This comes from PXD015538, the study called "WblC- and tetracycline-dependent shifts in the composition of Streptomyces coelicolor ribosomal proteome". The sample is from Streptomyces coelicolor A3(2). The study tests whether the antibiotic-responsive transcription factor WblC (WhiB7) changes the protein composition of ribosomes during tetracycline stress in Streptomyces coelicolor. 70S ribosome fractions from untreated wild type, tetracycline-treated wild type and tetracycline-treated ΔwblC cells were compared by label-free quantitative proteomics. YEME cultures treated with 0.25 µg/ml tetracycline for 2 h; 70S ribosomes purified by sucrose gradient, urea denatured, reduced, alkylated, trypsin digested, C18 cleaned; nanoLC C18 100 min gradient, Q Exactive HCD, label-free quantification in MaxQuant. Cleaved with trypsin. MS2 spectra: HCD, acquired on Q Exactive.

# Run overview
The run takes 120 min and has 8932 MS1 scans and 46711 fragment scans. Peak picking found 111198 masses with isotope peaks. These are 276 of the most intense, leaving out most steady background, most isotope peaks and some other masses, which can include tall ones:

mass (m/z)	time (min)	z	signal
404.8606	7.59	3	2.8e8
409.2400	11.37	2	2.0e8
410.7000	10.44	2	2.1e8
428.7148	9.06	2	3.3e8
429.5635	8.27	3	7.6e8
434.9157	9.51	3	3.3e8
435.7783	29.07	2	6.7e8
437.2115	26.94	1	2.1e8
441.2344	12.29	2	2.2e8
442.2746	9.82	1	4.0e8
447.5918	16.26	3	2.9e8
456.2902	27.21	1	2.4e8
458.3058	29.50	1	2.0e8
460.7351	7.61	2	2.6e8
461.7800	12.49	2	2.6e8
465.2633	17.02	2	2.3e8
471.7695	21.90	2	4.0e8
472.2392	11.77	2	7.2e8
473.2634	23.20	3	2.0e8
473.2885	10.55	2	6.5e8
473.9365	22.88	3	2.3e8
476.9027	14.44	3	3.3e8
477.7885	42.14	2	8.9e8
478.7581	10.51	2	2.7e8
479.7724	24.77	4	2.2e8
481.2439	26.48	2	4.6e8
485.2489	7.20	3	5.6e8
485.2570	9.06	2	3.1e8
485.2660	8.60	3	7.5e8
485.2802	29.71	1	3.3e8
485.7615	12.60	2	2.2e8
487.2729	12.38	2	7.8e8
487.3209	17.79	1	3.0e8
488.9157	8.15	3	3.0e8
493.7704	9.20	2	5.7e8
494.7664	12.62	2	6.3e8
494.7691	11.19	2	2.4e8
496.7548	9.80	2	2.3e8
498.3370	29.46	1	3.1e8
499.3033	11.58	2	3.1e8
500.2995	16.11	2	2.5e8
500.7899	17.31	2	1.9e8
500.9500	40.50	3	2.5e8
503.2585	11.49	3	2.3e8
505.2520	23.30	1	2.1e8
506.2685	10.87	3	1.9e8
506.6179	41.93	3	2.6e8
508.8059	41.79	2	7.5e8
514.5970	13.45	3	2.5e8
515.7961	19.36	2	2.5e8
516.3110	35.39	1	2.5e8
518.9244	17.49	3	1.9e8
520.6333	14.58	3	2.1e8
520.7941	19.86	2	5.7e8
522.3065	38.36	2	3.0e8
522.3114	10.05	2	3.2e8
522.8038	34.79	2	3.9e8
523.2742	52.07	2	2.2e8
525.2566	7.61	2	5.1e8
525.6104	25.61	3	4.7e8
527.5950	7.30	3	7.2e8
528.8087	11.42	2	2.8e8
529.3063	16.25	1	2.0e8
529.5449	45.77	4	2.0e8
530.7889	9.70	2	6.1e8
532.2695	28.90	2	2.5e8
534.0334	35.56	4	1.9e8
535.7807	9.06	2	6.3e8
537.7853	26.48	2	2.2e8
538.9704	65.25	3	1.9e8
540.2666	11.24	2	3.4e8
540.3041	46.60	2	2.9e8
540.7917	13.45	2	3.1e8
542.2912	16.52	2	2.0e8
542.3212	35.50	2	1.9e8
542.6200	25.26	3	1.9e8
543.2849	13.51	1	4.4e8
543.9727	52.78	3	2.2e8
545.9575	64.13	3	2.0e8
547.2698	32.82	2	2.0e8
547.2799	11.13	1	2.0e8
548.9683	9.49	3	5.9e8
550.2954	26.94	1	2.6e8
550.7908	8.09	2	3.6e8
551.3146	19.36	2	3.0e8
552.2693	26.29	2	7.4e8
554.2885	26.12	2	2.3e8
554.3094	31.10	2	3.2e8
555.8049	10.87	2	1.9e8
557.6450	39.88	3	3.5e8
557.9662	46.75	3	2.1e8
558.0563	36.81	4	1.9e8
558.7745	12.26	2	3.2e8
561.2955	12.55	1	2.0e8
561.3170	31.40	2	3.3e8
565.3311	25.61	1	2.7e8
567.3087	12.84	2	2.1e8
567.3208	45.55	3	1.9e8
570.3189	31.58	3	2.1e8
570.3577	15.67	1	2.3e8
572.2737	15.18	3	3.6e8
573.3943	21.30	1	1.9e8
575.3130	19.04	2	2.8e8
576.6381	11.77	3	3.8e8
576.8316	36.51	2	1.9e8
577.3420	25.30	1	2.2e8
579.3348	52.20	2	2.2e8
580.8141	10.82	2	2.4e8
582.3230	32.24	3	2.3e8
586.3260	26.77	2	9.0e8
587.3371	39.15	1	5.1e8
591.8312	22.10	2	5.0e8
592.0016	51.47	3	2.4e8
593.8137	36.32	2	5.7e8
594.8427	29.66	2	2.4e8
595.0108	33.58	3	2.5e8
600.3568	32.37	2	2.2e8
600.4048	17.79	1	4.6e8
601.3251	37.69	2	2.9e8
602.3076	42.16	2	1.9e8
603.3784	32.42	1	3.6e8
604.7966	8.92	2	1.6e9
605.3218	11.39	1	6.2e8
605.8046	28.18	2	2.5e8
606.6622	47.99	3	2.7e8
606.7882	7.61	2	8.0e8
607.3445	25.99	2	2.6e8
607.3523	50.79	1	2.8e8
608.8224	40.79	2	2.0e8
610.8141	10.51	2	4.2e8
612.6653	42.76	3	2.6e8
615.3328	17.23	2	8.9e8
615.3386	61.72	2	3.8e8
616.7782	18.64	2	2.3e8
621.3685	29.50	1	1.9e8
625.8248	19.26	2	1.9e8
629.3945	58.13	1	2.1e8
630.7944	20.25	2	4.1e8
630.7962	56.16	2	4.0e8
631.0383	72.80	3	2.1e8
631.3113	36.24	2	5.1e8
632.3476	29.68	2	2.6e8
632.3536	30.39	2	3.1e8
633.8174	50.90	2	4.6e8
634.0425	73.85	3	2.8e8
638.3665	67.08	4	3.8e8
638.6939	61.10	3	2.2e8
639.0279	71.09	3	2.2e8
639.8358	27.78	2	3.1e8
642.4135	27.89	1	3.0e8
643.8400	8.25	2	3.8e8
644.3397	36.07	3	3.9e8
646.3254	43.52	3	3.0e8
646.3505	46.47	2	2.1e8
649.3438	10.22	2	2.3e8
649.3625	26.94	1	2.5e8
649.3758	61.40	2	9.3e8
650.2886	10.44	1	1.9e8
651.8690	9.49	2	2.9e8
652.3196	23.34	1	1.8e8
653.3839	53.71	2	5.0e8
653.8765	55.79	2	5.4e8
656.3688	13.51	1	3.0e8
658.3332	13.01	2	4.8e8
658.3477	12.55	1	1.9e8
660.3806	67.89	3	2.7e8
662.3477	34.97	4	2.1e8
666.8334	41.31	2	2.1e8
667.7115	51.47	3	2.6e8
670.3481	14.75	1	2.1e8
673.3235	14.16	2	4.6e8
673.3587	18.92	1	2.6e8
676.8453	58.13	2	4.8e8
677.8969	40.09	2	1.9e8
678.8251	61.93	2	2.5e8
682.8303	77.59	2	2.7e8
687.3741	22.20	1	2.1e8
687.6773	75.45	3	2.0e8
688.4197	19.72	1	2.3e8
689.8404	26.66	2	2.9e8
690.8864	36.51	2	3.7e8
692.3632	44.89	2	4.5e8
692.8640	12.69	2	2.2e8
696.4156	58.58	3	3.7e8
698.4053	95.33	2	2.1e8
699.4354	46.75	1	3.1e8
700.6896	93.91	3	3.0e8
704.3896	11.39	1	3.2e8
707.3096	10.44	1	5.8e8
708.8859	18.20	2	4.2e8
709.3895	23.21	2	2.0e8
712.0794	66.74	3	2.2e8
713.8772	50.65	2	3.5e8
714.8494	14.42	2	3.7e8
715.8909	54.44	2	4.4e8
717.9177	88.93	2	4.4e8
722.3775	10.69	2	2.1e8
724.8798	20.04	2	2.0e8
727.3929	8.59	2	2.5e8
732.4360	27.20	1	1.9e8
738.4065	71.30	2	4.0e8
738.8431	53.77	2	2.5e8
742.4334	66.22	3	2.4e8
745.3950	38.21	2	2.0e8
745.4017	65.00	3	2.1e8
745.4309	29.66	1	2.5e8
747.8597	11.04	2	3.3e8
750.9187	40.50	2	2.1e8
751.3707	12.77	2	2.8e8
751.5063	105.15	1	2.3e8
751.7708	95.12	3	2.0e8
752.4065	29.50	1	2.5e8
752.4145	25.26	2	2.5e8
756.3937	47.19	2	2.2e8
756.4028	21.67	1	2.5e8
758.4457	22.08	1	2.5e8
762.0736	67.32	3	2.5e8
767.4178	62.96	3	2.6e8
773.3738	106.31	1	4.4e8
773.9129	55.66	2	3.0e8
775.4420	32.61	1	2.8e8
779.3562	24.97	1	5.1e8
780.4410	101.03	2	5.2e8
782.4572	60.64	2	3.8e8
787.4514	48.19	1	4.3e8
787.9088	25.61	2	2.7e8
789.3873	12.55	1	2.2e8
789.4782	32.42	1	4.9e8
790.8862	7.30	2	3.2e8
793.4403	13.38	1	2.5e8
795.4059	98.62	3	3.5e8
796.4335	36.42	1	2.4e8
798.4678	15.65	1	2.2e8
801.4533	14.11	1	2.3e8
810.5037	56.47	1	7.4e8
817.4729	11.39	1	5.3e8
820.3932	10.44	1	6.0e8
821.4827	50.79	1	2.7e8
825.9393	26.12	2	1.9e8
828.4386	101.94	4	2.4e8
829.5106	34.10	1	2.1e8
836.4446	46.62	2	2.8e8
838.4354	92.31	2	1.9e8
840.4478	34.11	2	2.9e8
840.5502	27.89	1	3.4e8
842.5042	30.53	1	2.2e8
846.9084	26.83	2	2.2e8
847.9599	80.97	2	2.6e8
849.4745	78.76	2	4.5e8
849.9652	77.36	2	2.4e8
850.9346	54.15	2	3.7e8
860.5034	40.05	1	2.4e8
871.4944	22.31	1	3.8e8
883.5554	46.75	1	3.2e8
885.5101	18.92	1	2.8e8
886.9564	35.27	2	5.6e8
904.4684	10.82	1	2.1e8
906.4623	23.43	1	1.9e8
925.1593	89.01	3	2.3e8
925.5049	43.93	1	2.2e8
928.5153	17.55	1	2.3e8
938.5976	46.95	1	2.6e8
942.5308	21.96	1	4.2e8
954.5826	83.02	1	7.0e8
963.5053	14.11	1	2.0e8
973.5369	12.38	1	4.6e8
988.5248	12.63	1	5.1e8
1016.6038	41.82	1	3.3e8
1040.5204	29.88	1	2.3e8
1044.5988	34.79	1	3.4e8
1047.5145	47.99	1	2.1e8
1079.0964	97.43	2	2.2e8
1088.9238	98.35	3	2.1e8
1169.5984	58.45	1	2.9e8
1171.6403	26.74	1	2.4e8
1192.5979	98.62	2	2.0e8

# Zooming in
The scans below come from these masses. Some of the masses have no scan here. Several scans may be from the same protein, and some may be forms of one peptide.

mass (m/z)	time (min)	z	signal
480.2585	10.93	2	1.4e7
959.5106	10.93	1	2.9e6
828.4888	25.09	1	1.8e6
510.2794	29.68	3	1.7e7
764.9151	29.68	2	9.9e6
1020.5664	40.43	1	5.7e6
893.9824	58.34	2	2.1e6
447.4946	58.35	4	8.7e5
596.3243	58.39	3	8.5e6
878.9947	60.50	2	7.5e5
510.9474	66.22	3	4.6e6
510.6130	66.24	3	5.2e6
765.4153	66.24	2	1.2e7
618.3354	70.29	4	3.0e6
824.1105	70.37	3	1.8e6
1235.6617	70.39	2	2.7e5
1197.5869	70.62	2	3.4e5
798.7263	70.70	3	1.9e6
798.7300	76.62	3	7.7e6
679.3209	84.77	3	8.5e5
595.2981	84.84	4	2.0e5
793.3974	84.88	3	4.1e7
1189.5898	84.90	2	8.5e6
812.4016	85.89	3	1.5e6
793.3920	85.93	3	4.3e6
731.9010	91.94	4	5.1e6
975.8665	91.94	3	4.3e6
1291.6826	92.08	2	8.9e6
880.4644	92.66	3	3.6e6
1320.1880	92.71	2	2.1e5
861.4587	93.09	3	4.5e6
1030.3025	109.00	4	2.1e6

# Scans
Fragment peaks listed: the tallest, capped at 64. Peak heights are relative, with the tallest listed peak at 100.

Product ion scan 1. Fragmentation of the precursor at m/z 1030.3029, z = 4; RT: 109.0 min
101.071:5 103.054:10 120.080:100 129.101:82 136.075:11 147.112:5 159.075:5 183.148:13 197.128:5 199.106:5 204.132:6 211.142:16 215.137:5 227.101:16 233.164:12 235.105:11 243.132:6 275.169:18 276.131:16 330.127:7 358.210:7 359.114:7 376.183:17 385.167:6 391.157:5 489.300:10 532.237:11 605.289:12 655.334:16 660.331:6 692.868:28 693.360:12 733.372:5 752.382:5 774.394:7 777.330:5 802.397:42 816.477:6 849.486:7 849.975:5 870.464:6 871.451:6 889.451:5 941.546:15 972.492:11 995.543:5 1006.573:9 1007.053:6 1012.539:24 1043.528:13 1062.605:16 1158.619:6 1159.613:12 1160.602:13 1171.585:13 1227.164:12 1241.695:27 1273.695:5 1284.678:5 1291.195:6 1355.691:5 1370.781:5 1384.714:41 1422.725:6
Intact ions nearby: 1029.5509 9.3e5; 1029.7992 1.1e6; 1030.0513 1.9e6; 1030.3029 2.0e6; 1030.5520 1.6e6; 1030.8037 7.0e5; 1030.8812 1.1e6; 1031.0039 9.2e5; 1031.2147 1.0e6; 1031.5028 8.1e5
First choice: AAKPTGEFPIFLDFQDDVLEALTGAVKPELTQALTIAGK at M+3 (highly likely, 90%)
Source protein: Polyribonucleotide nucleotidyltransferase (pnp, Q8CJQ6)
Peak labels:
101.07: imm Q
120.08: imm F
129.10: y1-H2O
147.11: y1
204.13: y2
275.17: y3
330.13: int. DDV
358.21: int. FPI
359.11: int. QDD
376.18: int. FLD
385.17: int. PTGE
391.16: int. DFQ
489.30: y5
532.24: int. PTGEF
655.33: b7
802.40: b8
849.49: y17++
941.55: y19++
1012.54: b10
1062.61: y21++
1159.61: b11
1227.16: y24++
1241.70: y12
1291.20: y25++

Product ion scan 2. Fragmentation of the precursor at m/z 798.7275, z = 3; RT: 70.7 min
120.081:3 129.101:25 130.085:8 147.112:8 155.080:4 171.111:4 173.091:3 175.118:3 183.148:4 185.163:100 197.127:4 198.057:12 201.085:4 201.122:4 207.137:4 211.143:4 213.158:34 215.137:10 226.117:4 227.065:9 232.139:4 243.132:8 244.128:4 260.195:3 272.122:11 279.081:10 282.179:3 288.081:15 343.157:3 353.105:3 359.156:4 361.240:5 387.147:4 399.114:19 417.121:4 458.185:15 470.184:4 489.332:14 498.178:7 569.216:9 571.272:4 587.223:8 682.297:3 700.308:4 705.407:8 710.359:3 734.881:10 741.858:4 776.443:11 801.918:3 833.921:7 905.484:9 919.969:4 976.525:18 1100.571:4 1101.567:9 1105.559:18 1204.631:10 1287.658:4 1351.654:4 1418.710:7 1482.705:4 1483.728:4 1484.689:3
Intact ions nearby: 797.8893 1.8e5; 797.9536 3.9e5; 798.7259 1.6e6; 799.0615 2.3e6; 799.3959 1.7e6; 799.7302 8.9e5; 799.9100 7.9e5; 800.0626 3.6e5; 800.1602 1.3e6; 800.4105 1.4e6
First choice: VLEDGDVAIMM(+15.99)VEAEATDKTIK (highly likely, 85%) / VLEDGDVAIM(+15.99)MVEAEATDKTIK (less likely, 15%)
Localization is not certain.
Source protein: Polyribonucleotide nucleotidyltransferase (pnp, Q8CJQ6)
Peak labels under the best match:
129.10: y1-H2O
130.09: y1-NH3
147.11: y1
155.08: int. AT-H2O
171.11: int. VA
173.09: int. AT
185.16: a2
197.13: int. TI-H2O
201.09: int. EA
213.16: b2
215.14: int. TI
243.13: int. LE
244.13: int. DK
260.20: y2
272.12: int. GDV
279.08: int. MM(+15.99)
288.08: int. DGD
343.16: int. GDVA
361.24: y3
387.15: int. DGDV
417.12: int. EDGD
489.33: y4
705.41: y6
741.86: y13++
776.44: y7
801.92: y15-CH4SO++
833.92: y15++
905.48: y8
976.53: y9
1105.56: y10
1204.63: y11
1351.65: y12
1418.71: y13-CH4SO
1482.71: y13

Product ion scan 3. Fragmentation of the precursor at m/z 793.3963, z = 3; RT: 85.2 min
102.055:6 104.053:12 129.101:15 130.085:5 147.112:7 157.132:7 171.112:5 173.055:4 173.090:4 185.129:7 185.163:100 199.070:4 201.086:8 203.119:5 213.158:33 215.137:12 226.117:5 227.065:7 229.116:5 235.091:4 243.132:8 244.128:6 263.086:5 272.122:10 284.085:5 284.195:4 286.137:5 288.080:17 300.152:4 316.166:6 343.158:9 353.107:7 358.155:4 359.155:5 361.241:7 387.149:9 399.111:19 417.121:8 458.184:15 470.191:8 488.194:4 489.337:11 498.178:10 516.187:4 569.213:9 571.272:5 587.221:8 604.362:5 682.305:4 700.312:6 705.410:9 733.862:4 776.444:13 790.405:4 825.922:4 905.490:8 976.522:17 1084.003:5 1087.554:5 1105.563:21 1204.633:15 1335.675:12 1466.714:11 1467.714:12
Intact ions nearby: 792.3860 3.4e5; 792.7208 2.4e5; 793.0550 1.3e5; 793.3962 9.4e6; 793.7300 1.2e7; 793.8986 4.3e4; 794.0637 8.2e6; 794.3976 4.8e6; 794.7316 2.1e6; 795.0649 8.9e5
Compared with scan 2, this peptide measures about 15.99 Da lighter. The peaks in common include that scan's y3, y4, y6, y7, y8, y9, y10 and y11. Shifted by that mass, divided by the ion's charge: scan 2's y12 to 1335.68, y13 to 1466.71, y13++ to 733.86, y15++ to 825.92.
First choice: VLEDGDVAIMMVEAEATDKTIK (almost certain, 99%)
Source protein: Polyribonucleotide nucleotidyltransferase (pnp, Q8CJQ6)
Peak labels:
102.06: imm E
104.05: imm M
129.10: y1-H2O
130.09: y1-NH3
147.11: y1
157.13: int. AI-CO
171.11: int. VA
173.06: int. DG
173.09: int. AT
185.13: int. AI
185.16: a2
201.09: int. EA
213.16: b2
215.14: int. TI
229.12: int. VE
235.09: int. MM-CO
243.13: int. LE
244.13: int. DK
263.09: int. MM
272.12: int. GDV
284.20: int. VAI
286.14: int. DVA
288.08: int. DGD
300.15: int. VEA
316.17: int. AIM
343.16: int. GDVA
361.24: y3
387.15: int. DGDV
417.12: int. EDGD
489.34: y4
604.36: y5
705.41: y6
733.86: y13++
776.44: y7
790.41: y14++
825.92: y15++
905.49: y8
976.52: y9
1087.55: y10-H2O
1105.56: y10
1204.63: y11
1335.68: y12
1466.71: y13
1467.71: y13 13C

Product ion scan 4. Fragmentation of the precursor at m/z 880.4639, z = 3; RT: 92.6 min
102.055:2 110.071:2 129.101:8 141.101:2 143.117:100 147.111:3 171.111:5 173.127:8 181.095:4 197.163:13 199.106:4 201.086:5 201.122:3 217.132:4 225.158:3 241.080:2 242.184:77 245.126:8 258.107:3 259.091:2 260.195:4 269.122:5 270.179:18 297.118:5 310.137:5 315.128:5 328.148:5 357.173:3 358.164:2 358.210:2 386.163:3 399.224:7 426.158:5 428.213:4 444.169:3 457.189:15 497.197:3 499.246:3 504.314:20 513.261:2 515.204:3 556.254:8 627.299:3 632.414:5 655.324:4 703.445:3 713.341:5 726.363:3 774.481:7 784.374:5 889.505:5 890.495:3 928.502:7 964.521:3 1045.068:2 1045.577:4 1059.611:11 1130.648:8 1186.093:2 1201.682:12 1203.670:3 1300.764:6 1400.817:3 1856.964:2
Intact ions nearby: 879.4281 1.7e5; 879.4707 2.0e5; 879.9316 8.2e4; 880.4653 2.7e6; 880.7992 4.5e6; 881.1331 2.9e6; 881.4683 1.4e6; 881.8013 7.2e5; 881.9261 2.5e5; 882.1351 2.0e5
First choice: (+57.02)-LVEGGAEAPTEEVVAAGLDAAKPFIK (highly likely, 90%)
Source protein: Polyribonucleotide nucleotidyltransferase (pnp, Q8CJQ6)
Peak labels:
102.06: imm E
129.10: y1-H2O
143.12: a1
147.11: y1
171.11: b1
181.10: int. PT-H2O
199.11: int. PT
201.09: int. AE
217.13: int. PF-CO
241.08: int. EE-H2O
242.18: a2
245.13: int. PF
258.11: int. GAE
259.09: int. EE
260.20: y2
270.18: b2
310.14: int. PTE-H2O
315.13: int. EGGA
328.15: int. PTE
357.17: int. AGLD
358.21: int. PFI
399.22: b3
457.19: int. PTEE
504.31: y4
513.26: b5
556.25: int. PTEEV
632.41: y5
655.32: int. PTEEVV
703.45: y6
713.34: b7
774.48: y7
784.37: b8
889.51: y8
928.50: y18++
1059.61: y10
1130.65: y11
1201.68: y12
1300.76: y13

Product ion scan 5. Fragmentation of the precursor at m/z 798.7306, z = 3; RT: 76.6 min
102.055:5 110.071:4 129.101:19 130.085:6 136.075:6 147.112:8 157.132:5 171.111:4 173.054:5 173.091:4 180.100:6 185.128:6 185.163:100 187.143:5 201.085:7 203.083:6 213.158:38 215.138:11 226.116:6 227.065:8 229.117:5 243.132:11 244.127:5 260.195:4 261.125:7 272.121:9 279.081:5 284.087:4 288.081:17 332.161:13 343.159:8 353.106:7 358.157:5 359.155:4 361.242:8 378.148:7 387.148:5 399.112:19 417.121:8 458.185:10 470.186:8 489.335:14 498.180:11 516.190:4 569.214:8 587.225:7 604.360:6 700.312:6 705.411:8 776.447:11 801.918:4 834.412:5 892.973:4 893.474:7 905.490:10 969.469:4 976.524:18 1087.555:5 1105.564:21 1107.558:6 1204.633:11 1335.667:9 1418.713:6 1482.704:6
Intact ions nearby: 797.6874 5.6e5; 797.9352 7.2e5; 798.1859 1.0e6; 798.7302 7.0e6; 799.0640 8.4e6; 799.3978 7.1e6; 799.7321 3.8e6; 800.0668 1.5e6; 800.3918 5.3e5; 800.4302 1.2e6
The same precursor as scan 2, but 6 min later. A modification may sit on another residue here, which would move the fragments between the two sites. Shared peaks include that scan's y4, y6, y7, y8, y9, y10, y11 and y13.
First choice: VLEDGDVAIM(+15.99)MVEAEATDKTIK (highly likely, 85%) / VLEDGDVAIMM(+15.99)VEAEATDKTIK (less likely, 5%)
Localization is not certain.
Source protein: Polyribonucleotide nucleotidyltransferase (pnp, Q8CJQ6)
Peak labels under the best match:
102.06: imm E
129.10: y1-H2O
130.09: y1-NH3
147.11: y1
157.13: int. AI-CO
171.11: int. VA
173.05: int. DG
173.09: int. AT
185.13: int. AI
185.16: a2
187.14: int. TI-CO
201.09: int. EA
213.16: b2
215.14: int. TI
229.12: int. VE
243.13: int. LE
244.13: int. DK
260.20: y2
261.13: int. IM(+15.99)
272.12: int. GDV
279.08: int. M(+15.99)M
288.08: int. DGD
332.16: int. AIM(+15.99)
343.16: int. GDVA
358.16: int. LED
361.24: y3
378.15: int. M(+15.99)MV
387.15: int. DGDV
417.12: int. EDGD
489.34: y4
604.36: y5
705.41: y6
776.45: y7
905.49: y8
969.47: y18++
976.52: y9
1087.56: y10-H2O
1105.56: y10
1204.63: y11
1335.67: y12
1418.71: y13-CH4SO
1482.70: y13

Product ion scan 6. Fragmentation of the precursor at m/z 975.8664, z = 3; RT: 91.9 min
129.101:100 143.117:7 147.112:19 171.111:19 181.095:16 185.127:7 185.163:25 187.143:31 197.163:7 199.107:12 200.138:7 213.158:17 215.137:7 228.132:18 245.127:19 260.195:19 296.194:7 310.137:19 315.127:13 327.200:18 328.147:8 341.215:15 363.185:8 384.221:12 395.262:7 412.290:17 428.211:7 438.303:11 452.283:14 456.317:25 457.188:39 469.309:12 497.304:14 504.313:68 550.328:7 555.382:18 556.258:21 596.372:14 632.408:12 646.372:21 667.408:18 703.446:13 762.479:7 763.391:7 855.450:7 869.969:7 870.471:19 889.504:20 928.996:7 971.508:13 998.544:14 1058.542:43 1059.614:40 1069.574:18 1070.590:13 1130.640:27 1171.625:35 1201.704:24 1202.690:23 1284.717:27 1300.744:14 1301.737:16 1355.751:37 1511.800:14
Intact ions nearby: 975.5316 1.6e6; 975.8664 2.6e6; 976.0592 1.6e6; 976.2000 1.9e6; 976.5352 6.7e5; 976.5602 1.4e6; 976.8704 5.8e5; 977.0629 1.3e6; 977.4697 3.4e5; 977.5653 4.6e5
First choice: TIKLVEGGAEAPTEEVVAAGLDAAKPFIK at M+1 (almost certain, 99%)
Source protein: Polyribonucleotide nucleotidyltransferase (pnp, Q8CJQ6)
Peak labels:
129.10: y1-H2O
147.11: y1
187.14: a2
215.14: b2
260.20: y2
310.14: int. PTE-H2O
315.13: int. EGGA
328.15: int. PTE
341.22: int. VVAA
438.30: b4-H2O
456.32: b4
457.19: int. PTEE
504.31: y4
555.38: b5
556.26: int. PTEEV
632.41: y5
667.41: b6-NH3
703.45: y6
763.39: b15++
889.50: y8
998.54: b10
1059.61: y10
1069.57: b11
1130.64: y11
1300.74: y13
1301.74: y13 13C

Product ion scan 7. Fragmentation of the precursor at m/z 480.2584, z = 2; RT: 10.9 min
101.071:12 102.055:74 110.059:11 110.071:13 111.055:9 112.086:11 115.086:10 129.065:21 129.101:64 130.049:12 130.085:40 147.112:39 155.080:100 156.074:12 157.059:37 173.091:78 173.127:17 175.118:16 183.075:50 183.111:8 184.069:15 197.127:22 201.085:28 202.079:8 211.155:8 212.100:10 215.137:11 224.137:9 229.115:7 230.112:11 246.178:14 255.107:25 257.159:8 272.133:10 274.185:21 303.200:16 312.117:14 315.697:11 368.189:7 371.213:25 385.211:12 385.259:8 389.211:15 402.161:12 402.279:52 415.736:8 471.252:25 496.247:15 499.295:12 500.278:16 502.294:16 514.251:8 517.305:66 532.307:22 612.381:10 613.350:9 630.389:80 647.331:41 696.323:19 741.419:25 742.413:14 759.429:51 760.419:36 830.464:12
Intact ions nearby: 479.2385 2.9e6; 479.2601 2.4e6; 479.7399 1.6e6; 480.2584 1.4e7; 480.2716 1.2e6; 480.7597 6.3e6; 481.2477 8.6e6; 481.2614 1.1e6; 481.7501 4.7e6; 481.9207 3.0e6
First choice: EAELDRVK (almost certain, 99%)
Source protein: Polyribonucleotide nucleotidyltransferase (pnp, Q8CJQ6)
Peak labels:
102.06: a1
112.09: imm R-NH3
129.10: y1-H2O
130.09: y1-NH3
147.11: y1
173.09: a2
183.08: b2-H2O
201.09: b2
229.12: int. LD
246.18: y2
272.13: int. DR
312.12: b3-H2O
315.70: y5++
371.21: y6-H2O++
402.28: y3
415.74: y7++
471.25: prec-H2O++
499.30: y4-H2O
500.28: y4-NH3
517.31: y4
612.38: y5-H2O
630.39: y5
696.32: b6-H2O
741.42: y6-H2O
759.43: y6
830.46: y7

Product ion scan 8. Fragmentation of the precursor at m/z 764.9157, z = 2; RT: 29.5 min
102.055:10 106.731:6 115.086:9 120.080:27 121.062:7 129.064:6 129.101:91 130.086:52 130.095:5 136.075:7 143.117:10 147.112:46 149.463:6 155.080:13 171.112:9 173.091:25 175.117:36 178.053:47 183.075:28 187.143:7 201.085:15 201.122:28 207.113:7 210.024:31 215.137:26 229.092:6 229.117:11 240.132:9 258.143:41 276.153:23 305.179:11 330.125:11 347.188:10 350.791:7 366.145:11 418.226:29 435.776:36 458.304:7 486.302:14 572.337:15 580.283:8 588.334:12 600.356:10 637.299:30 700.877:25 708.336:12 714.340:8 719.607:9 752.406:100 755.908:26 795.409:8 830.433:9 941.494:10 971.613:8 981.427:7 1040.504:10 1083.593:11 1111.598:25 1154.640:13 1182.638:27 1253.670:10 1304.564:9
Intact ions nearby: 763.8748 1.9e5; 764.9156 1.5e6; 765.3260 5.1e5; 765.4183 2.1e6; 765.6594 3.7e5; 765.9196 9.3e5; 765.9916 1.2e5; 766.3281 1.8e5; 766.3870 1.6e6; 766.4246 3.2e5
Against scan 7, this peptide measures about 569.31 Da heavier. The peaks in common include that scan's b2 and y1. Moved by the same mass, divided by the ion's charge: that scan's y5++ to 600.36 (y11++ here).
First choice: EAELDRVKGLAAEK (almost certain, 99%)
Source protein: Polyribonucleotide nucleotidyltransferase (pnp, Q8CJQ6)
Peak labels:
102.06: a1
129.10: y1-H2O
130.09: y1-NH3
147.11: y1
173.09: a2
183.08: b2-H2O
201.09: b2
258.14: y2-H2O
276.15: y2
330.13: b3
347.19: y3
418.23: y4
486.30: y9++
588.33: y6
600.36: y11++
714.34: b6
755.91: prec-H2O++
795.41: b7-H2O
941.49: b8
1111.60: b10
1154.64: a11
1182.64: b11
1253.67: b12

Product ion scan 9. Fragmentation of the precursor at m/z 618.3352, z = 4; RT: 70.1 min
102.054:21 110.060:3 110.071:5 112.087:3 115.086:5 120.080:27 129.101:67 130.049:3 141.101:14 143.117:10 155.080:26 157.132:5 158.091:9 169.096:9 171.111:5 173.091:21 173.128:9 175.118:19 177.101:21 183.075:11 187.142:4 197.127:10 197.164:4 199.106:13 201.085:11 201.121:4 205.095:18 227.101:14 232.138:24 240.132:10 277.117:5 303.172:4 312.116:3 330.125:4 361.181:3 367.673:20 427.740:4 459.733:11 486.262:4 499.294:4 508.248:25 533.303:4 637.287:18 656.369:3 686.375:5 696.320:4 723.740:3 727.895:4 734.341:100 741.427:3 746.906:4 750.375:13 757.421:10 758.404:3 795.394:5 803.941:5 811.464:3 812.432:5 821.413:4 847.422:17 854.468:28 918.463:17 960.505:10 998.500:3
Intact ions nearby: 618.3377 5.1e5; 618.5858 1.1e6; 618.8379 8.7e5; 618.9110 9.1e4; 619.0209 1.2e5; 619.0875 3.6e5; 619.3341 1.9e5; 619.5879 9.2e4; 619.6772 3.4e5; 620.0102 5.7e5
First choice: EAELDRVKGLAAEKLLPEFEGR (highly likely, 90%)
Source protein: Polyribonucleotide nucleotidyltransferase (pnp, Q8CJQ6)
Peak labels:
102.05: a1
112.09: imm R-NH3
120.08: imm F
143.12: int. GL-CO
158.09: y1-NH3
171.11: int. GL
173.09: a2
175.12: y1
183.08: b2-H2O
199.11: int. PE-CO
201.09: b2
227.10: int. PE
232.14: y2
277.12: int. EF
312.12: b3-H2O
330.13: b3
361.18: y3
367.67: y6++
499.29: int. DRVK
508.25: y4
637.29: y5
696.32: b6-H2O
727.90: y13-H2O++
734.34: y6
746.91: b14-H2O++
757.42: y20+++
795.39: b7-H2O
803.94: b15-NH3++
847.42: y7
960.51: y8

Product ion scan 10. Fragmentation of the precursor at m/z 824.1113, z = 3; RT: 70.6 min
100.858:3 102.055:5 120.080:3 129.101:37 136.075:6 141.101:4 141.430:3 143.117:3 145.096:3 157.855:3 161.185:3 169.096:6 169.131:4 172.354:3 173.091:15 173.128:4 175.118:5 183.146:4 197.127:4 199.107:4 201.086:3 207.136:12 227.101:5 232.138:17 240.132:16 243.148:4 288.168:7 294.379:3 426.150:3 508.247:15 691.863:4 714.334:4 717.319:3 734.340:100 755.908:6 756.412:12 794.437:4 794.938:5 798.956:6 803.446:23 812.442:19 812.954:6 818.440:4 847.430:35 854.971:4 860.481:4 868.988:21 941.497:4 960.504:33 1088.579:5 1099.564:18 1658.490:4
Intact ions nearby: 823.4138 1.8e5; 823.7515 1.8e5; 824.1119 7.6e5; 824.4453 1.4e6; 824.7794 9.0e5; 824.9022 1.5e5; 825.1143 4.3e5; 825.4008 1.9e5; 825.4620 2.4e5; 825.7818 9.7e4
The same neutral mass as scan 9, in a different charge state. The peaks in common include that scan's b2, y1, y2, y4, y6, y7 and y8.
First choice: EAELDRVKGLAAEKLLPEFEGR (highly likely, 90%)
Source protein: Polyribonucleotide nucleotidyltransferase (pnp, Q8CJQ6)
Peak labels:
102.06: a1
120.08: imm F
173.09: a2
175.12: y1
199.11: int. PE-CO
201.09: b2
227.10: int. PE
232.14: y2
508.25: y4
691.86: b13++
714.33: b6
717.32: y6-NH3
734.34: y6
755.91: b14++
756.41: y14-H2O++
803.45: b15-H2O++
812.44: b15++
818.44: prec-NH3+++
847.43: y7
860.48: b16-NH3++
868.99: b16++
941.50: b8
960.50: y8

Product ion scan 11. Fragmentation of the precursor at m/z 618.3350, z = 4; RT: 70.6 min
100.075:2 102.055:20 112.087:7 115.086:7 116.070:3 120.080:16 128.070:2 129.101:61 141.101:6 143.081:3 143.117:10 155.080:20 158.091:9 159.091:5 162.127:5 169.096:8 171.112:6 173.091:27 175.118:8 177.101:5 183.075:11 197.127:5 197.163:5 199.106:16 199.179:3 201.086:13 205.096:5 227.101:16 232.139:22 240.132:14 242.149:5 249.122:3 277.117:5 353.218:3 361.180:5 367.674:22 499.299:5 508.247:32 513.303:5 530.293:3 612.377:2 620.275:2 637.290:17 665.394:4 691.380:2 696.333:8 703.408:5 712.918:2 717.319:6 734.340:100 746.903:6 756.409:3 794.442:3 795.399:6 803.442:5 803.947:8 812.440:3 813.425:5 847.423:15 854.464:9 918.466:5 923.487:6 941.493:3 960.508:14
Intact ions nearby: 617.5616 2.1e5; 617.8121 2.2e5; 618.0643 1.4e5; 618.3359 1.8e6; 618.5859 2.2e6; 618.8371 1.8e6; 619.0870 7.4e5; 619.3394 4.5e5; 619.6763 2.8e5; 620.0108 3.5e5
The same precursor as scan 9. Recurring here: scan 9's y2, y3, y4, y5, y6, y6++, y7 and y8.
First choice: EAELDRVKGLAAEKLLPEFEGR (almost certain, 99%)
Source protein: Polyribonucleotide nucleotidyltransferase (pnp, Q8CJQ6)
Peak labels:
102.06: a1
112.09: imm R-NH3
115.09: int. AA-CO
120.08: imm F
143.08: int. AA
143.12: int. GL-CO
158.09: y1-NH3
171.11: int. GL
173.09: a2
175.12: y1
183.08: b2-H2O
199.11: int. PE-CO
201.09: b2
227.10: int. PE
232.14: y2
242.15: int. GLA
249.12: int. EF-CO
277.12: int. EF
361.18: y3
367.67: y6++
508.25: y4
637.29: y5
696.33: b6-H2O
717.32: y6-NH3
734.34: y6
746.90: b14-H2O++
756.41: y14-H2O++
795.40: b7-H2O
803.44: b15-H2O++
803.95: b15-H2O++ 13C
847.42: y7
923.49: b8-H2O
941.49: b8
960.51: y8

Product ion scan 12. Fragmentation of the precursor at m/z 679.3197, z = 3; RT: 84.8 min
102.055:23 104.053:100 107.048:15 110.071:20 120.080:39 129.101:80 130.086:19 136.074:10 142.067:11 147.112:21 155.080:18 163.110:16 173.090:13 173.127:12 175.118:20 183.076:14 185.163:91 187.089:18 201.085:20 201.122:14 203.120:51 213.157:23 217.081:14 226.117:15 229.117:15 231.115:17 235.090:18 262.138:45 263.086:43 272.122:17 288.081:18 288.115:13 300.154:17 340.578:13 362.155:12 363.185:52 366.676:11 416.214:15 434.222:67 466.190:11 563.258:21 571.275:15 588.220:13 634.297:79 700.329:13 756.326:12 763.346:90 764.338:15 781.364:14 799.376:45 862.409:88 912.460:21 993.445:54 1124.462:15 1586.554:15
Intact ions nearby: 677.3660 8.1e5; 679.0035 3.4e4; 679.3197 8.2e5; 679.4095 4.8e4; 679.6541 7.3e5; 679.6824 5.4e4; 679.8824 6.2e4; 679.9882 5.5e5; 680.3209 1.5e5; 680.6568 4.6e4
Relative to scan 3, this peptide measures about 342.23 Da lighter. The peaks in common include scan 3's b2 and y1. Shifted by that mass: scan 3's y5 to 262.14 (y2 here), y6 to 363.19 (y3 here), y7 to 434.22 (y4 here), y8 to 563.26 (y5 here), y9 to 634.30 (y6 here).
First choice: VLEDGDVAIMMVEAEATDK (almost certain, 99%)
Source protein: Polyribonucleotide nucleotidyltransferase (pnp, Q8CJQ6)
Peak labels:
102.06: imm E
104.05: imm M
129.10: y1-H2O
130.09: y1-NH3
147.11: y1
173.09: y3-H2O++
183.08: int. EA-H2O
185.16: a2
201.09: int. EA
201.12: int. VE-CO
203.12: int. MV-CO
213.16: b2
217.08: int. TD
229.12: int. VE
231.12: int. MV
235.09: int. MM-CO
262.14: y2
263.09: int. MM
272.12: int. GDV
288.08: int. DGD
288.12: int. ATD
300.15: int. VEA
362.16: int. MMV
363.19: y3
416.21: y4-H2O
434.22: y4
563.26: y5
634.30: y6
763.35: y7
781.36: b8-H2O
799.38: b8
862.41: y8
912.46: b9
993.45: y9

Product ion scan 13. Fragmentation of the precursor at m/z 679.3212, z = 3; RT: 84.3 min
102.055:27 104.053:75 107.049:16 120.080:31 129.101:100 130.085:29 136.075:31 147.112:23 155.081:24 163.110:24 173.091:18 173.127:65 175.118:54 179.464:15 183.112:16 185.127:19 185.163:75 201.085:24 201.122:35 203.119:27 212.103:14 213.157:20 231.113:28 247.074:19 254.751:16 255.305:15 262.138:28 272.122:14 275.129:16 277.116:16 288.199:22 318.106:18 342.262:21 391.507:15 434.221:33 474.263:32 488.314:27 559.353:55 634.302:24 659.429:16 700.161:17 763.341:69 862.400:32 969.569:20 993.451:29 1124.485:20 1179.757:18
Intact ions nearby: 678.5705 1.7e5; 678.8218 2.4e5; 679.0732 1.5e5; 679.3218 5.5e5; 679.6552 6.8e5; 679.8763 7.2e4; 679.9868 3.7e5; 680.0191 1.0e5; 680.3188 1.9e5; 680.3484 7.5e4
The same precursor as scan 12. Recurring here: that scan's b2, y1, y2, y4, y6, y7, y8 and y9.
First choice: VLEDGDVAIMMVEAEATDK (almost certain, 99%)
Source protein: Polyribonucleotide nucleotidyltransferase (pnp, Q8CJQ6)
Peak labels:
102.06: imm E
104.05: imm M
129.10: y1-H2O
130.09: y1-NH3
147.11: y1
173.09: y3-H2O++
185.16: a2
213.16: b2
262.14: y2
272.12: int. GDV
434.22: y4
634.30: y6
763.34: y7
862.40: y8
993.45: y9
1124.49: y10

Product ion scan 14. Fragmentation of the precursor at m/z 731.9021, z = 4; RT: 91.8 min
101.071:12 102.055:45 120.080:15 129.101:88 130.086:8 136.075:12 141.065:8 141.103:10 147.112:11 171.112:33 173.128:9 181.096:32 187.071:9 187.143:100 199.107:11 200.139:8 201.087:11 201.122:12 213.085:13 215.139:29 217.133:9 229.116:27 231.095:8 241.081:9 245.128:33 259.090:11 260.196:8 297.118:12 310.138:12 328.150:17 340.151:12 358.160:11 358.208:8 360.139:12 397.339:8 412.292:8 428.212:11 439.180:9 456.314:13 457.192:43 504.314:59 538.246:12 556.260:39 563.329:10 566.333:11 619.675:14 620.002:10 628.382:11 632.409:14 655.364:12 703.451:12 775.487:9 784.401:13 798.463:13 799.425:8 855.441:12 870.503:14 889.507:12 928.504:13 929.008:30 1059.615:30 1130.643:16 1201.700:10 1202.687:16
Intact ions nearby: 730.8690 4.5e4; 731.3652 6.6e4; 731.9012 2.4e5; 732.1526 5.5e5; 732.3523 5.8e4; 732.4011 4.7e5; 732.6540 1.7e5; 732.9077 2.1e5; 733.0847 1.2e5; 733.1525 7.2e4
Compared with scan 4, this peptide measures about 285.21 Da heavier. Recurring here: that scan's y4, y5, y6, y8, y10, y11, y12 and y18++. Moved by the same mass: that scan's b1 to 456.31 (b4 here), b5 to 798.46 (b8 here).
First choice: TIKLVEGGAEAPTEEVVAAGLDAAKPFIK (highly likely, 90%)
Source protein: Polyribonucleotide nucleotidyltransferase (pnp, Q8CJQ6)
Peak labels:
102.06: imm E
120.08: imm F
129.10: y1-H2O
130.09: y1-NH3
147.11: y1
187.14: a2
215.14: b2
260.20: y2
310.14: int. PTE-H2O
328.15: int. PTE
358.16: int. EEV
358.21: int. PFI
360.14: int. TEE
456.31: b4
457.19: int. PTEE
504.31: y4
556.26: int. PTEEV
632.41: y5
703.45: y6
798.46: b8
889.51: y8
928.50: y18++
1059.62: y10
1130.64: y11
1201.70: y12

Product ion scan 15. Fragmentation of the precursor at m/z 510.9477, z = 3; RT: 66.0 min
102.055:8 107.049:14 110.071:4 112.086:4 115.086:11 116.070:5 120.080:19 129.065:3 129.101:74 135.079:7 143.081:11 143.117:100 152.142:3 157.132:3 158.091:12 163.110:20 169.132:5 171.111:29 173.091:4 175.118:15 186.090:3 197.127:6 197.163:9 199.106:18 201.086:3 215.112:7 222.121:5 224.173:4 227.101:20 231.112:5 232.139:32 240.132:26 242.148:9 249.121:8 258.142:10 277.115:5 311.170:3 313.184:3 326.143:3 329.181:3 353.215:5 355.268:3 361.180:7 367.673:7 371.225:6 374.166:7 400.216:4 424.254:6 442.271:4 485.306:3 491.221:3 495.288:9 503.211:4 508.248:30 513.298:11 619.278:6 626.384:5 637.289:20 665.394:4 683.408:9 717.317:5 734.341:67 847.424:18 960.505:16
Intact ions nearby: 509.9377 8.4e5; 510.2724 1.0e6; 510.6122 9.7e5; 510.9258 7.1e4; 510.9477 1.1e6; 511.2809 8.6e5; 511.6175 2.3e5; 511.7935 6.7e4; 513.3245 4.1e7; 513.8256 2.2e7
First choice: GLAAEKLLPEFEGR at M+1 (almost certain, 99%)
Source protein: Polyribonucleotide nucleotidyltransferase (pnp, Q8CJQ6)
Peak labels:
102.06: imm E
112.09: imm R-NH3
115.09: int. AA-CO
120.08: imm F
143.08: int. AA
143.12: a2
158.09: y1-NH3
171.11: b2
173.09: int. AE-CO
175.12: y1
199.11: int. PE-CO
201.09: int. AE
215.11: y2-NH3
227.10: int. PE
232.14: y2
240.13: int. EK-H2O
242.15: b3
249.12: int. EF-CO
258.14: int. EK
277.12: int. EF
311.17: int. AEK-H2O
313.18: b4
329.18: int. AEK
353.22: int. EKL-H2O
355.27: int. KLL
361.18: y3
367.67: y6++
371.23: int. EKL
374.17: int. PEF
400.22: int. AAEK
491.22: y4-NH3
503.21: int. PEFE
508.25: y4
619.28: y5-H2O
637.29: y5
665.39: b7-H2O
683.41: b7
717.32: y6-NH3
734.34: y6
847.42: y7
960.51: y8

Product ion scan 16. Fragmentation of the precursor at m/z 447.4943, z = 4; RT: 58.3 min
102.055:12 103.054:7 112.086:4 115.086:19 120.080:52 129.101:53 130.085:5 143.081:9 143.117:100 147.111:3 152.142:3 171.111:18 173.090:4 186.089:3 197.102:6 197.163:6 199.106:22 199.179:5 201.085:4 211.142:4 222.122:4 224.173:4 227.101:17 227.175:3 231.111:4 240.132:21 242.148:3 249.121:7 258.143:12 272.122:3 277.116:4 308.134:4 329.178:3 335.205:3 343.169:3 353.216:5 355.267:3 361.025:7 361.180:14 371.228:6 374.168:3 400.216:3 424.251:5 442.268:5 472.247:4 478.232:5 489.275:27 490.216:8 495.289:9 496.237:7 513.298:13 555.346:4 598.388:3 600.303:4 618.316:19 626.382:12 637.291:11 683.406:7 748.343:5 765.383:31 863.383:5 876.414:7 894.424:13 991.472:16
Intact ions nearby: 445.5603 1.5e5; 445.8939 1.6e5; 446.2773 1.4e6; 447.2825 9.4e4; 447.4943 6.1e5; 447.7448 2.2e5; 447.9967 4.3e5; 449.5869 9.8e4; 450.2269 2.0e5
First choice: GLAAEKLLPEFEGREK (almost certain, 99%)
Source protein: Polyribonucleotide nucleotidyltransferase (pnp, Q8CJQ6)
Peak labels:
102.06: imm E
112.09: imm R-NH3
115.09: int. AA-CO
120.08: imm F
129.10: y1-H2O
130.09: y1-NH3
143.08: int. AA
143.12: a2
147.11: y1
171.11: b2
173.09: int. AE-CO
199.11: int. PE-CO
199.18: int. LL-CO
201.09: int. AE
211.14: int. LP
227.10: int. PE
227.18: int. LL
242.15: b3
249.12: int. EF-CO
258.14: y2-H2O
272.12: int. AAE
277.12: int. EF
329.18: int. AEK
343.17: int. EGR
353.22: int. EKL-H2O
355.27: int. KLL
371.23: int. EKL
374.17: int. PEF
400.22: int. AAEK
472.25: y4-NH3
489.28: y4
496.24: y8++
600.30: y5-H2O
618.32: y5
683.41: b7
765.38: y6
876.41: y7-H2O
894.42: y7
991.47: y8

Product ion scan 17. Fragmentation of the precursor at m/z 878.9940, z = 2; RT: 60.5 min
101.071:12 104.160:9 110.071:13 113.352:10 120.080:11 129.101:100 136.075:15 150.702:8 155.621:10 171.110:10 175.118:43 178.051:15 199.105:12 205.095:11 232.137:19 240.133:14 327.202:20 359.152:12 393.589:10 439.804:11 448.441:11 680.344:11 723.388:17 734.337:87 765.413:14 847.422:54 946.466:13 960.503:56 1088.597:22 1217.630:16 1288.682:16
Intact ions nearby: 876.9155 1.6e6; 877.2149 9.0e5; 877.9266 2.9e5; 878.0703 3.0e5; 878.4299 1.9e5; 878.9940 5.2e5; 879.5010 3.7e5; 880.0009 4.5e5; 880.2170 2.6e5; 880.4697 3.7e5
Relative to scan 11, the neutral mass is about 713.34 Da lighter. The peaks in common include that scan's y1, y2, y6, y7 and y8.
First choice: VKGLAAEKLLPEFEGR (highly likely, 95%)
Source protein: Polyribonucleotide nucleotidyltransferase (pnp, Q8CJQ6)
Peak labels:
120.08: imm F
171.11: int. GL
175.12: y1
232.14: y2
734.34: y6
765.41: y14++
847.42: y7
960.50: y8
1088.60: y9
1217.63: y10
1288.68: y11

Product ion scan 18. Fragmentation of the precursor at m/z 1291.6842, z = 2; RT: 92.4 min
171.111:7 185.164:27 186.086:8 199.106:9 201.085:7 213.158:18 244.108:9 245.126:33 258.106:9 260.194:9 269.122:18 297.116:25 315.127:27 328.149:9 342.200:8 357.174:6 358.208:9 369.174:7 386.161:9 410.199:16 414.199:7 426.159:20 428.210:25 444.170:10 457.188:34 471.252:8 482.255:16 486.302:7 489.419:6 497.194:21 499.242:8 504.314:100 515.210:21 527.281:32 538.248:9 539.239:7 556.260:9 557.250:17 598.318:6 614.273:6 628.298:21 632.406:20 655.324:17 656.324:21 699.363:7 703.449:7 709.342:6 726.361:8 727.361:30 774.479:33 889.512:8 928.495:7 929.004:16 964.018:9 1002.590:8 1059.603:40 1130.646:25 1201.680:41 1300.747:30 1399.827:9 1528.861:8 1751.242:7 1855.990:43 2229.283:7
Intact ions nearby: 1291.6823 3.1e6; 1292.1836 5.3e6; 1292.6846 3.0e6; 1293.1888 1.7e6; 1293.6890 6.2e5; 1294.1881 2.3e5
Compared with scan 4, the neutral mass is about 57.02 Da lighter. Recurring here: scan 4's y6, y7, y8, y10, y11, y12, y13 and y18++. Shifted by that mass: scan 4's b2 to 213.16, b3 to 342.20, b7 to 656.32, b8 to 727.36.
First choice: LVEGGAEAPTEEVVAAGLDAAKPFIK (almost certain, 99%)
Source protein: Polyribonucleotide nucleotidyltransferase (pnp, Q8CJQ6)
Peak labels:
171.11: int. VA
185.16: a2
186.09: int. GGA
199.11: int. PT
201.09: int. AE
213.16: b2
245.13: int. PF
258.11: int. GAE
260.19: y2
315.13: int. EGGA
328.15: int. PTE
342.20: b3
357.17: int. AGLD
358.21: int. PFI
369.17: int. AEAP
457.19: int. PTEE
486.30: y4-H2O
504.31: y4
527.28: b6
556.26: int. PTEEV
632.41: y5
655.32: int. PTEEVV
656.32: b7
699.36: a8
703.45: y6
709.34: b8-H2O
727.36: b8
774.48: y7
889.51: y8
928.50: y18++
964.02: y19++
1002.59: y9
1059.60: y10
1130.65: y11
1201.68: y12
1300.75: y13
1399.83: y14
1528.86: y15
1855.99: y18

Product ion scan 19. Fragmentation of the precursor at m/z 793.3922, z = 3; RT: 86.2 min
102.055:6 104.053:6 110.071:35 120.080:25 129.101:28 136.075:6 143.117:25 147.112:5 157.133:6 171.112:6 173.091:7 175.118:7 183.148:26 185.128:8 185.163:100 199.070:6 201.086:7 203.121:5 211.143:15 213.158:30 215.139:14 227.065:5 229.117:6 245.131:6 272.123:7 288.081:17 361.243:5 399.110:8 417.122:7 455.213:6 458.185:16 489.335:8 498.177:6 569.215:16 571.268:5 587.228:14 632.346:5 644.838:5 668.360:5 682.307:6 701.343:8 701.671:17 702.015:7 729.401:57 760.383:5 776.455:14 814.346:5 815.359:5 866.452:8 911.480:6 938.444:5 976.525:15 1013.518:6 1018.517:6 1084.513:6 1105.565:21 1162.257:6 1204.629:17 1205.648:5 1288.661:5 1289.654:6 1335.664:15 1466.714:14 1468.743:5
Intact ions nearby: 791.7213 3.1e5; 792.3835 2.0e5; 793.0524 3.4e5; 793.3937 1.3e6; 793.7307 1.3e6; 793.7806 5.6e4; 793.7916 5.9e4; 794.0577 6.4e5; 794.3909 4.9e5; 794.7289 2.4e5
The same precursor as scan 3. Recurring here: scan 3's y3, y4, y7, y9, y10, y11, y12 and y13.
First choice: VLEDGDVAIMMVEAEATDKTIK (highly likely, 90%)
Source protein: Polyribonucleotide nucleotidyltransferase (pnp, Q8CJQ6)
Peak labels:
102.06: imm E
104.05: imm M
129.10: y1-H2O
147.11: y1
185.16: a2
213.16: b2
272.12: int. GDV
288.08: int. DGD
361.24: y3
417.12: int. EDGD
489.34: y4
776.46: y7
866.45: y16-H2O++
976.53: y9
1105.57: y10
1204.63: y11
1335.66: y12
1466.71: y13

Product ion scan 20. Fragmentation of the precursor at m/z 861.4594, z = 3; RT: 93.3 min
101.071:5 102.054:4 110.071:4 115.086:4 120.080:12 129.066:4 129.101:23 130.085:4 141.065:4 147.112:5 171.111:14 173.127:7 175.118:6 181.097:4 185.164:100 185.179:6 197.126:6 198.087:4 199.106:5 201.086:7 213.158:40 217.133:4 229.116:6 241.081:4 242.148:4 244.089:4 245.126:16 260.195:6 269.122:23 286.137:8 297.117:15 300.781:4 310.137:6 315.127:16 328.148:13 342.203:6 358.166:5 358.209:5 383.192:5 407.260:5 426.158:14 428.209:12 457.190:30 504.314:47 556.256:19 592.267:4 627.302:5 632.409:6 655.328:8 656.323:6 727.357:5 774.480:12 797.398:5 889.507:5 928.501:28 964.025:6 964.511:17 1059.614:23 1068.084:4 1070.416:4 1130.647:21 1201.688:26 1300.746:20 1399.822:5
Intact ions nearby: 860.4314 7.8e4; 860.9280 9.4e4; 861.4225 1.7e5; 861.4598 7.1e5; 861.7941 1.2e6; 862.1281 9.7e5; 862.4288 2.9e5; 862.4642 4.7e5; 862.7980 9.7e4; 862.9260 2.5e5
The same neutral mass as scan 18, in a different charge state. Recurring here: scan 18's y8, y10, y11, y12, y13, y14, y18++ and y19++.
First choice: LVEGGAEAPTEEVVAAGLDAAKPFIK (almost certain, 99%)
Source protein: Polyribonucleotide nucleotidyltransferase (pnp, Q8CJQ6)
Peak labels:
101.07: int. GA-CO
102.05: imm E
120.08: imm F
129.07: int. GA
129.10: y1-H2O
130.09: y1-NH3
147.11: y1
171.11: int. VA
181.10: int. PT-H2O
185.16: a2
199.11: int. PT
201.09: int. AE
213.16: b2
217.13: int. PF-CO
229.12: int. VE
242.15: int. VAA
244.09: int. EGG
245.13: int. PF
260.20: y2
286.14: int. VEG
310.14: int. PTE-H2O
315.13: int. EGGA
328.15: int. PTE
342.20: b3
358.21: int. PFI
407.26: y3
457.19: int. PTEE
504.31: y4
556.26: int. PTEEV
632.41: y5
655.33: int. PTEEVV
656.32: b7
727.36: b8
774.48: y7
889.51: y8
928.50: y18++
964.03: y19++
1059.61: y10
1130.65: y11
1201.69: y12
1300.75: y13
1399.82: y14

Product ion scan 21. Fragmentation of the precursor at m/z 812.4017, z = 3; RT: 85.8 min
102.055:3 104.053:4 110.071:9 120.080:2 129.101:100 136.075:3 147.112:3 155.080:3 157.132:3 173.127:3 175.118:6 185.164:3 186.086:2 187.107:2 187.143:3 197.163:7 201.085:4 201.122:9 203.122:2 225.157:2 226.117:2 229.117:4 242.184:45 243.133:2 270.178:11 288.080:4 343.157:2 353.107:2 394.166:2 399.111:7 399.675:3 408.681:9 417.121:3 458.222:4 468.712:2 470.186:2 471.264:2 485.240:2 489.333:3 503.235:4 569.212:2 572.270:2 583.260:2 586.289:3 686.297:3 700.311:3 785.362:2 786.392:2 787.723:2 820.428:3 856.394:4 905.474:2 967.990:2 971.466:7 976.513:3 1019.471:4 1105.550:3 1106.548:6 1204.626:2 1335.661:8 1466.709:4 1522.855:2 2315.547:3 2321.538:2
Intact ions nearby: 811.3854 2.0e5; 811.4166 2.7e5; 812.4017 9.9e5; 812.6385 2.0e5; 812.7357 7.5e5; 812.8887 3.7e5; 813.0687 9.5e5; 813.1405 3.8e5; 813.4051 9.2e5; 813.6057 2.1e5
First choice: (+57.02)-VLEDGDVAIMMVEAEATDKTIK (about even, 40%)
Source protein: Polyribonucleotide nucleotidyltransferase (pnp, Q8CJQ6), if the peptide is right
Peak labels:
102.06: imm E
104.05: imm M
129.10: a1
147.11: y1
201.09: int. EA
201.12: int. VE-CO
229.12: int. VE
242.18: a2
243.13: int. LE
270.18: b2
288.08: int. DGD
343.16: int. GDVA
417.12: int. EDGD
489.33: y4
686.30: b6
785.36: b7
856.39: b8
905.47: y8
976.51: y9
1105.55: y10
1204.63: y11
1335.66: y12
1466.71: y13

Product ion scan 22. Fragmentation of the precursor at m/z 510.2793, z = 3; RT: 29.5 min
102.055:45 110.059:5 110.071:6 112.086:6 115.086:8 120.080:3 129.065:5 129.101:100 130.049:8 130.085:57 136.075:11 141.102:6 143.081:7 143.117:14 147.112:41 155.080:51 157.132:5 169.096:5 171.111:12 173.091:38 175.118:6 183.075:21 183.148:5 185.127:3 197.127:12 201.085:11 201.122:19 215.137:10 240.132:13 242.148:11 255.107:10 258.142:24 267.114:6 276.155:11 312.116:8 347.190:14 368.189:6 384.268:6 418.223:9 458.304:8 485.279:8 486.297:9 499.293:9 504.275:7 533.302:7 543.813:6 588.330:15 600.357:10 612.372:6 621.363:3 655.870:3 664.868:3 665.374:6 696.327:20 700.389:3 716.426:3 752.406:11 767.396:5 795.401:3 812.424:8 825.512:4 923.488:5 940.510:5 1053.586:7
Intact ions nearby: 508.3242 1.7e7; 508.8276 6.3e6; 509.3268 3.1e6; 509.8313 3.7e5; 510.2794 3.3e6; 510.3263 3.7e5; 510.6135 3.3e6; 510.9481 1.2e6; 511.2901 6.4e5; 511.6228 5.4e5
Same neutral mass as scan 8, at another charge and at about the same time. Recurring here: scan 8's b2, y1, y2, y3, y4, y6, y9++ and y11++.
First choice: EAELDRVKGLAAEK (almost certain, 99%)
Source protein: Polyribonucleotide nucleotidyltransferase (pnp, Q8CJQ6)
Peak labels:
102.06: a1
112.09: imm R-NH3
115.09: int. AA-CO
129.10: y1-H2O
130.09: y1-NH3
143.08: int. AA
143.12: int. GL-CO
147.11: y1
157.13: int. LA-CO
171.11: int. GL
173.09: a2
183.08: b2-H2O
185.13: int. LA
201.09: b2
242.15: int. GLA
258.14: y2-H2O
276.16: y2
312.12: b3-H2O
347.19: y3
384.27: int. RVK
418.22: y4
486.30: y9++
499.29: int. DRVK
504.28: prec-H2O+++
543.81: y10++
588.33: y6
600.36: y11++
655.87: y12-H2O++
664.87: y12++
696.33: b6-H2O
700.39: y13++
716.43: y7
795.40: b7-H2O
923.49: b8-H2O

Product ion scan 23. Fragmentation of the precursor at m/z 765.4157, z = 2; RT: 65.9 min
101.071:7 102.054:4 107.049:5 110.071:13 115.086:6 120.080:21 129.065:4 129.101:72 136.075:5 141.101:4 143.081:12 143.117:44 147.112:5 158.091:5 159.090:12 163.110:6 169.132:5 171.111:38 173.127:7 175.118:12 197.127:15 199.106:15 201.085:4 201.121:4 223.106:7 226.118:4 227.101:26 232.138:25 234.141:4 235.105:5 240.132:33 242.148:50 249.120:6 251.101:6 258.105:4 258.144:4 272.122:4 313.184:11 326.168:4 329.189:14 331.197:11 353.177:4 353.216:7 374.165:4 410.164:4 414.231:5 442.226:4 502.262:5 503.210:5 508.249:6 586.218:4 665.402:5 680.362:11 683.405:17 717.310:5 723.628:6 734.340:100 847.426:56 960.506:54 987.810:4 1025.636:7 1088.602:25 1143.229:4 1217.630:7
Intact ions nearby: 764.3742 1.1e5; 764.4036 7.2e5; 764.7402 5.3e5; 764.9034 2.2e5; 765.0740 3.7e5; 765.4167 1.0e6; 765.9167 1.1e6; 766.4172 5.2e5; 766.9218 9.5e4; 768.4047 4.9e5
Relative to scan 17, this peptide measures about 227.16 Da lighter. Shared peaks include scan 17's y1, y2, y6, y7, y8 and y9.
First choice: GLAAEKLLPEFEGR (almost certain, 99%)
Source protein: Polyribonucleotide nucleotidyltransferase (pnp, Q8CJQ6)
Peak labels:
102.05: imm E
115.09: int. AA-CO
120.08: imm F
143.08: int. AA
143.12: a2
158.09: y1-NH3
171.11: b2
175.12: y1
199.11: int. PE-CO
201.09: int. AE
227.10: int. PE
232.14: y2
240.13: int. EK-H2O
242.15: b3
258.14: int. EK
272.12: int. AAE
313.18: b4
374.17: int. PEF
414.23: a5
442.23: b5
503.21: int. PEFE
508.25: y4
680.36: y12++
683.41: b7
717.31: y6-NH3
734.34: y6
847.43: y7
960.51: y8
1088.60: y9

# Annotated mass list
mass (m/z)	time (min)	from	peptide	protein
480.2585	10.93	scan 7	EAELDRVK	pnp
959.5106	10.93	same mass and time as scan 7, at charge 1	EAELDRVK	pnp
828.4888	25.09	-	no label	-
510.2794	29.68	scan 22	EAELDRVKGLAAEK	pnp
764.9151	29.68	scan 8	EAELDRVKGLAAEK	pnp
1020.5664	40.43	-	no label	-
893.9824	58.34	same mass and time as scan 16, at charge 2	GLAAEKLLPEFEGREK	pnp
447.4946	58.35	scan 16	GLAAEKLLPEFEGREK	pnp
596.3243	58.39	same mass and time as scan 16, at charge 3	GLAAEKLLPEFEGREK	pnp
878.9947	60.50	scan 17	VKGLAAEKLLPEFEGR	pnp
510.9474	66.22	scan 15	GLAAEKLLPEFEGR at M+1	pnp
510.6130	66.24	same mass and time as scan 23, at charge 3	GLAAEKLLPEFEGR	pnp
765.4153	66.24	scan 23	GLAAEKLLPEFEGR	pnp
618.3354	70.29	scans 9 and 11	EAELDRVKGLAAEKLLPEFEGR	pnp
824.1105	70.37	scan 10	EAELDRVKGLAAEKLLPEFEGR	pnp
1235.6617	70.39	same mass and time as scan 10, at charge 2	EAELDRVKGLAAEKLLPEFEGR	pnp
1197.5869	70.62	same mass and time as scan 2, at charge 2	VLEDGDVAIMM(+15.99)VEAEATDKTIK (site uncertain)	pnp
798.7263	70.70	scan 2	VLEDGDVAIMM(+15.99)VEAEATDKTIK (site uncertain)	pnp
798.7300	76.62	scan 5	VLEDGDVAIM(+15.99)MVEAEATDKTIK (site uncertain)	pnp
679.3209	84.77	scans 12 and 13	VLEDGDVAIMMVEAEATDK	pnp
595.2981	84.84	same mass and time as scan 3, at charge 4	VLEDGDVAIMMVEAEATDKTIK	pnp
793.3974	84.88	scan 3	VLEDGDVAIMMVEAEATDKTIK	pnp
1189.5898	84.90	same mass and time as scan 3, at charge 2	VLEDGDVAIMMVEAEATDKTIK	pnp
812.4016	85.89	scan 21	(+57.02)-VLEDGDVAIMMVEAEATDKTIK (only a guess)	pnp, if the peptide is right
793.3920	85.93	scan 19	VLEDGDVAIMMVEAEATDKTIK	pnp
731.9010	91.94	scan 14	TIKLVEGGAEAPTEEVVAAGLDAAKPFIK	pnp
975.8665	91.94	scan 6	TIKLVEGGAEAPTEEVVAAGLDAAKPFIK at M+1	pnp
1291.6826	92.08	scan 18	LVEGGAEAPTEEVVAAGLDAAKPFIK	pnp
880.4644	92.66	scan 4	(+57.02)-LVEGGAEAPTEEVVAAGLDAAKPFIK	pnp
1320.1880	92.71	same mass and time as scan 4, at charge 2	(+57.02)-LVEGGAEAPTEEVVAAGLDAAKPFIK	pnp
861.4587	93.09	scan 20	LVEGGAEAPTEEVVAAGLDAAKPFIK	pnp
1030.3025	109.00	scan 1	AAKPTGEFPIFLDFQDDVLEALTGAVKPELTQALTIAGK at M+3	pnp

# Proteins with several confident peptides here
- Scans 1, 2, 3, 4, 5, 6, 7, 8, 9, 10, 11, 12, 13, 14, 15, 16, 17, 18, 19, 20, 22 and 23: 11 peptides of Polyribonucleotide nucleotidyltransferase (pnp, Q8CJQ6). These scans cover residues 190-237, 250-288 and 292-315 of its 739 residues. Scan 21 may belong here too.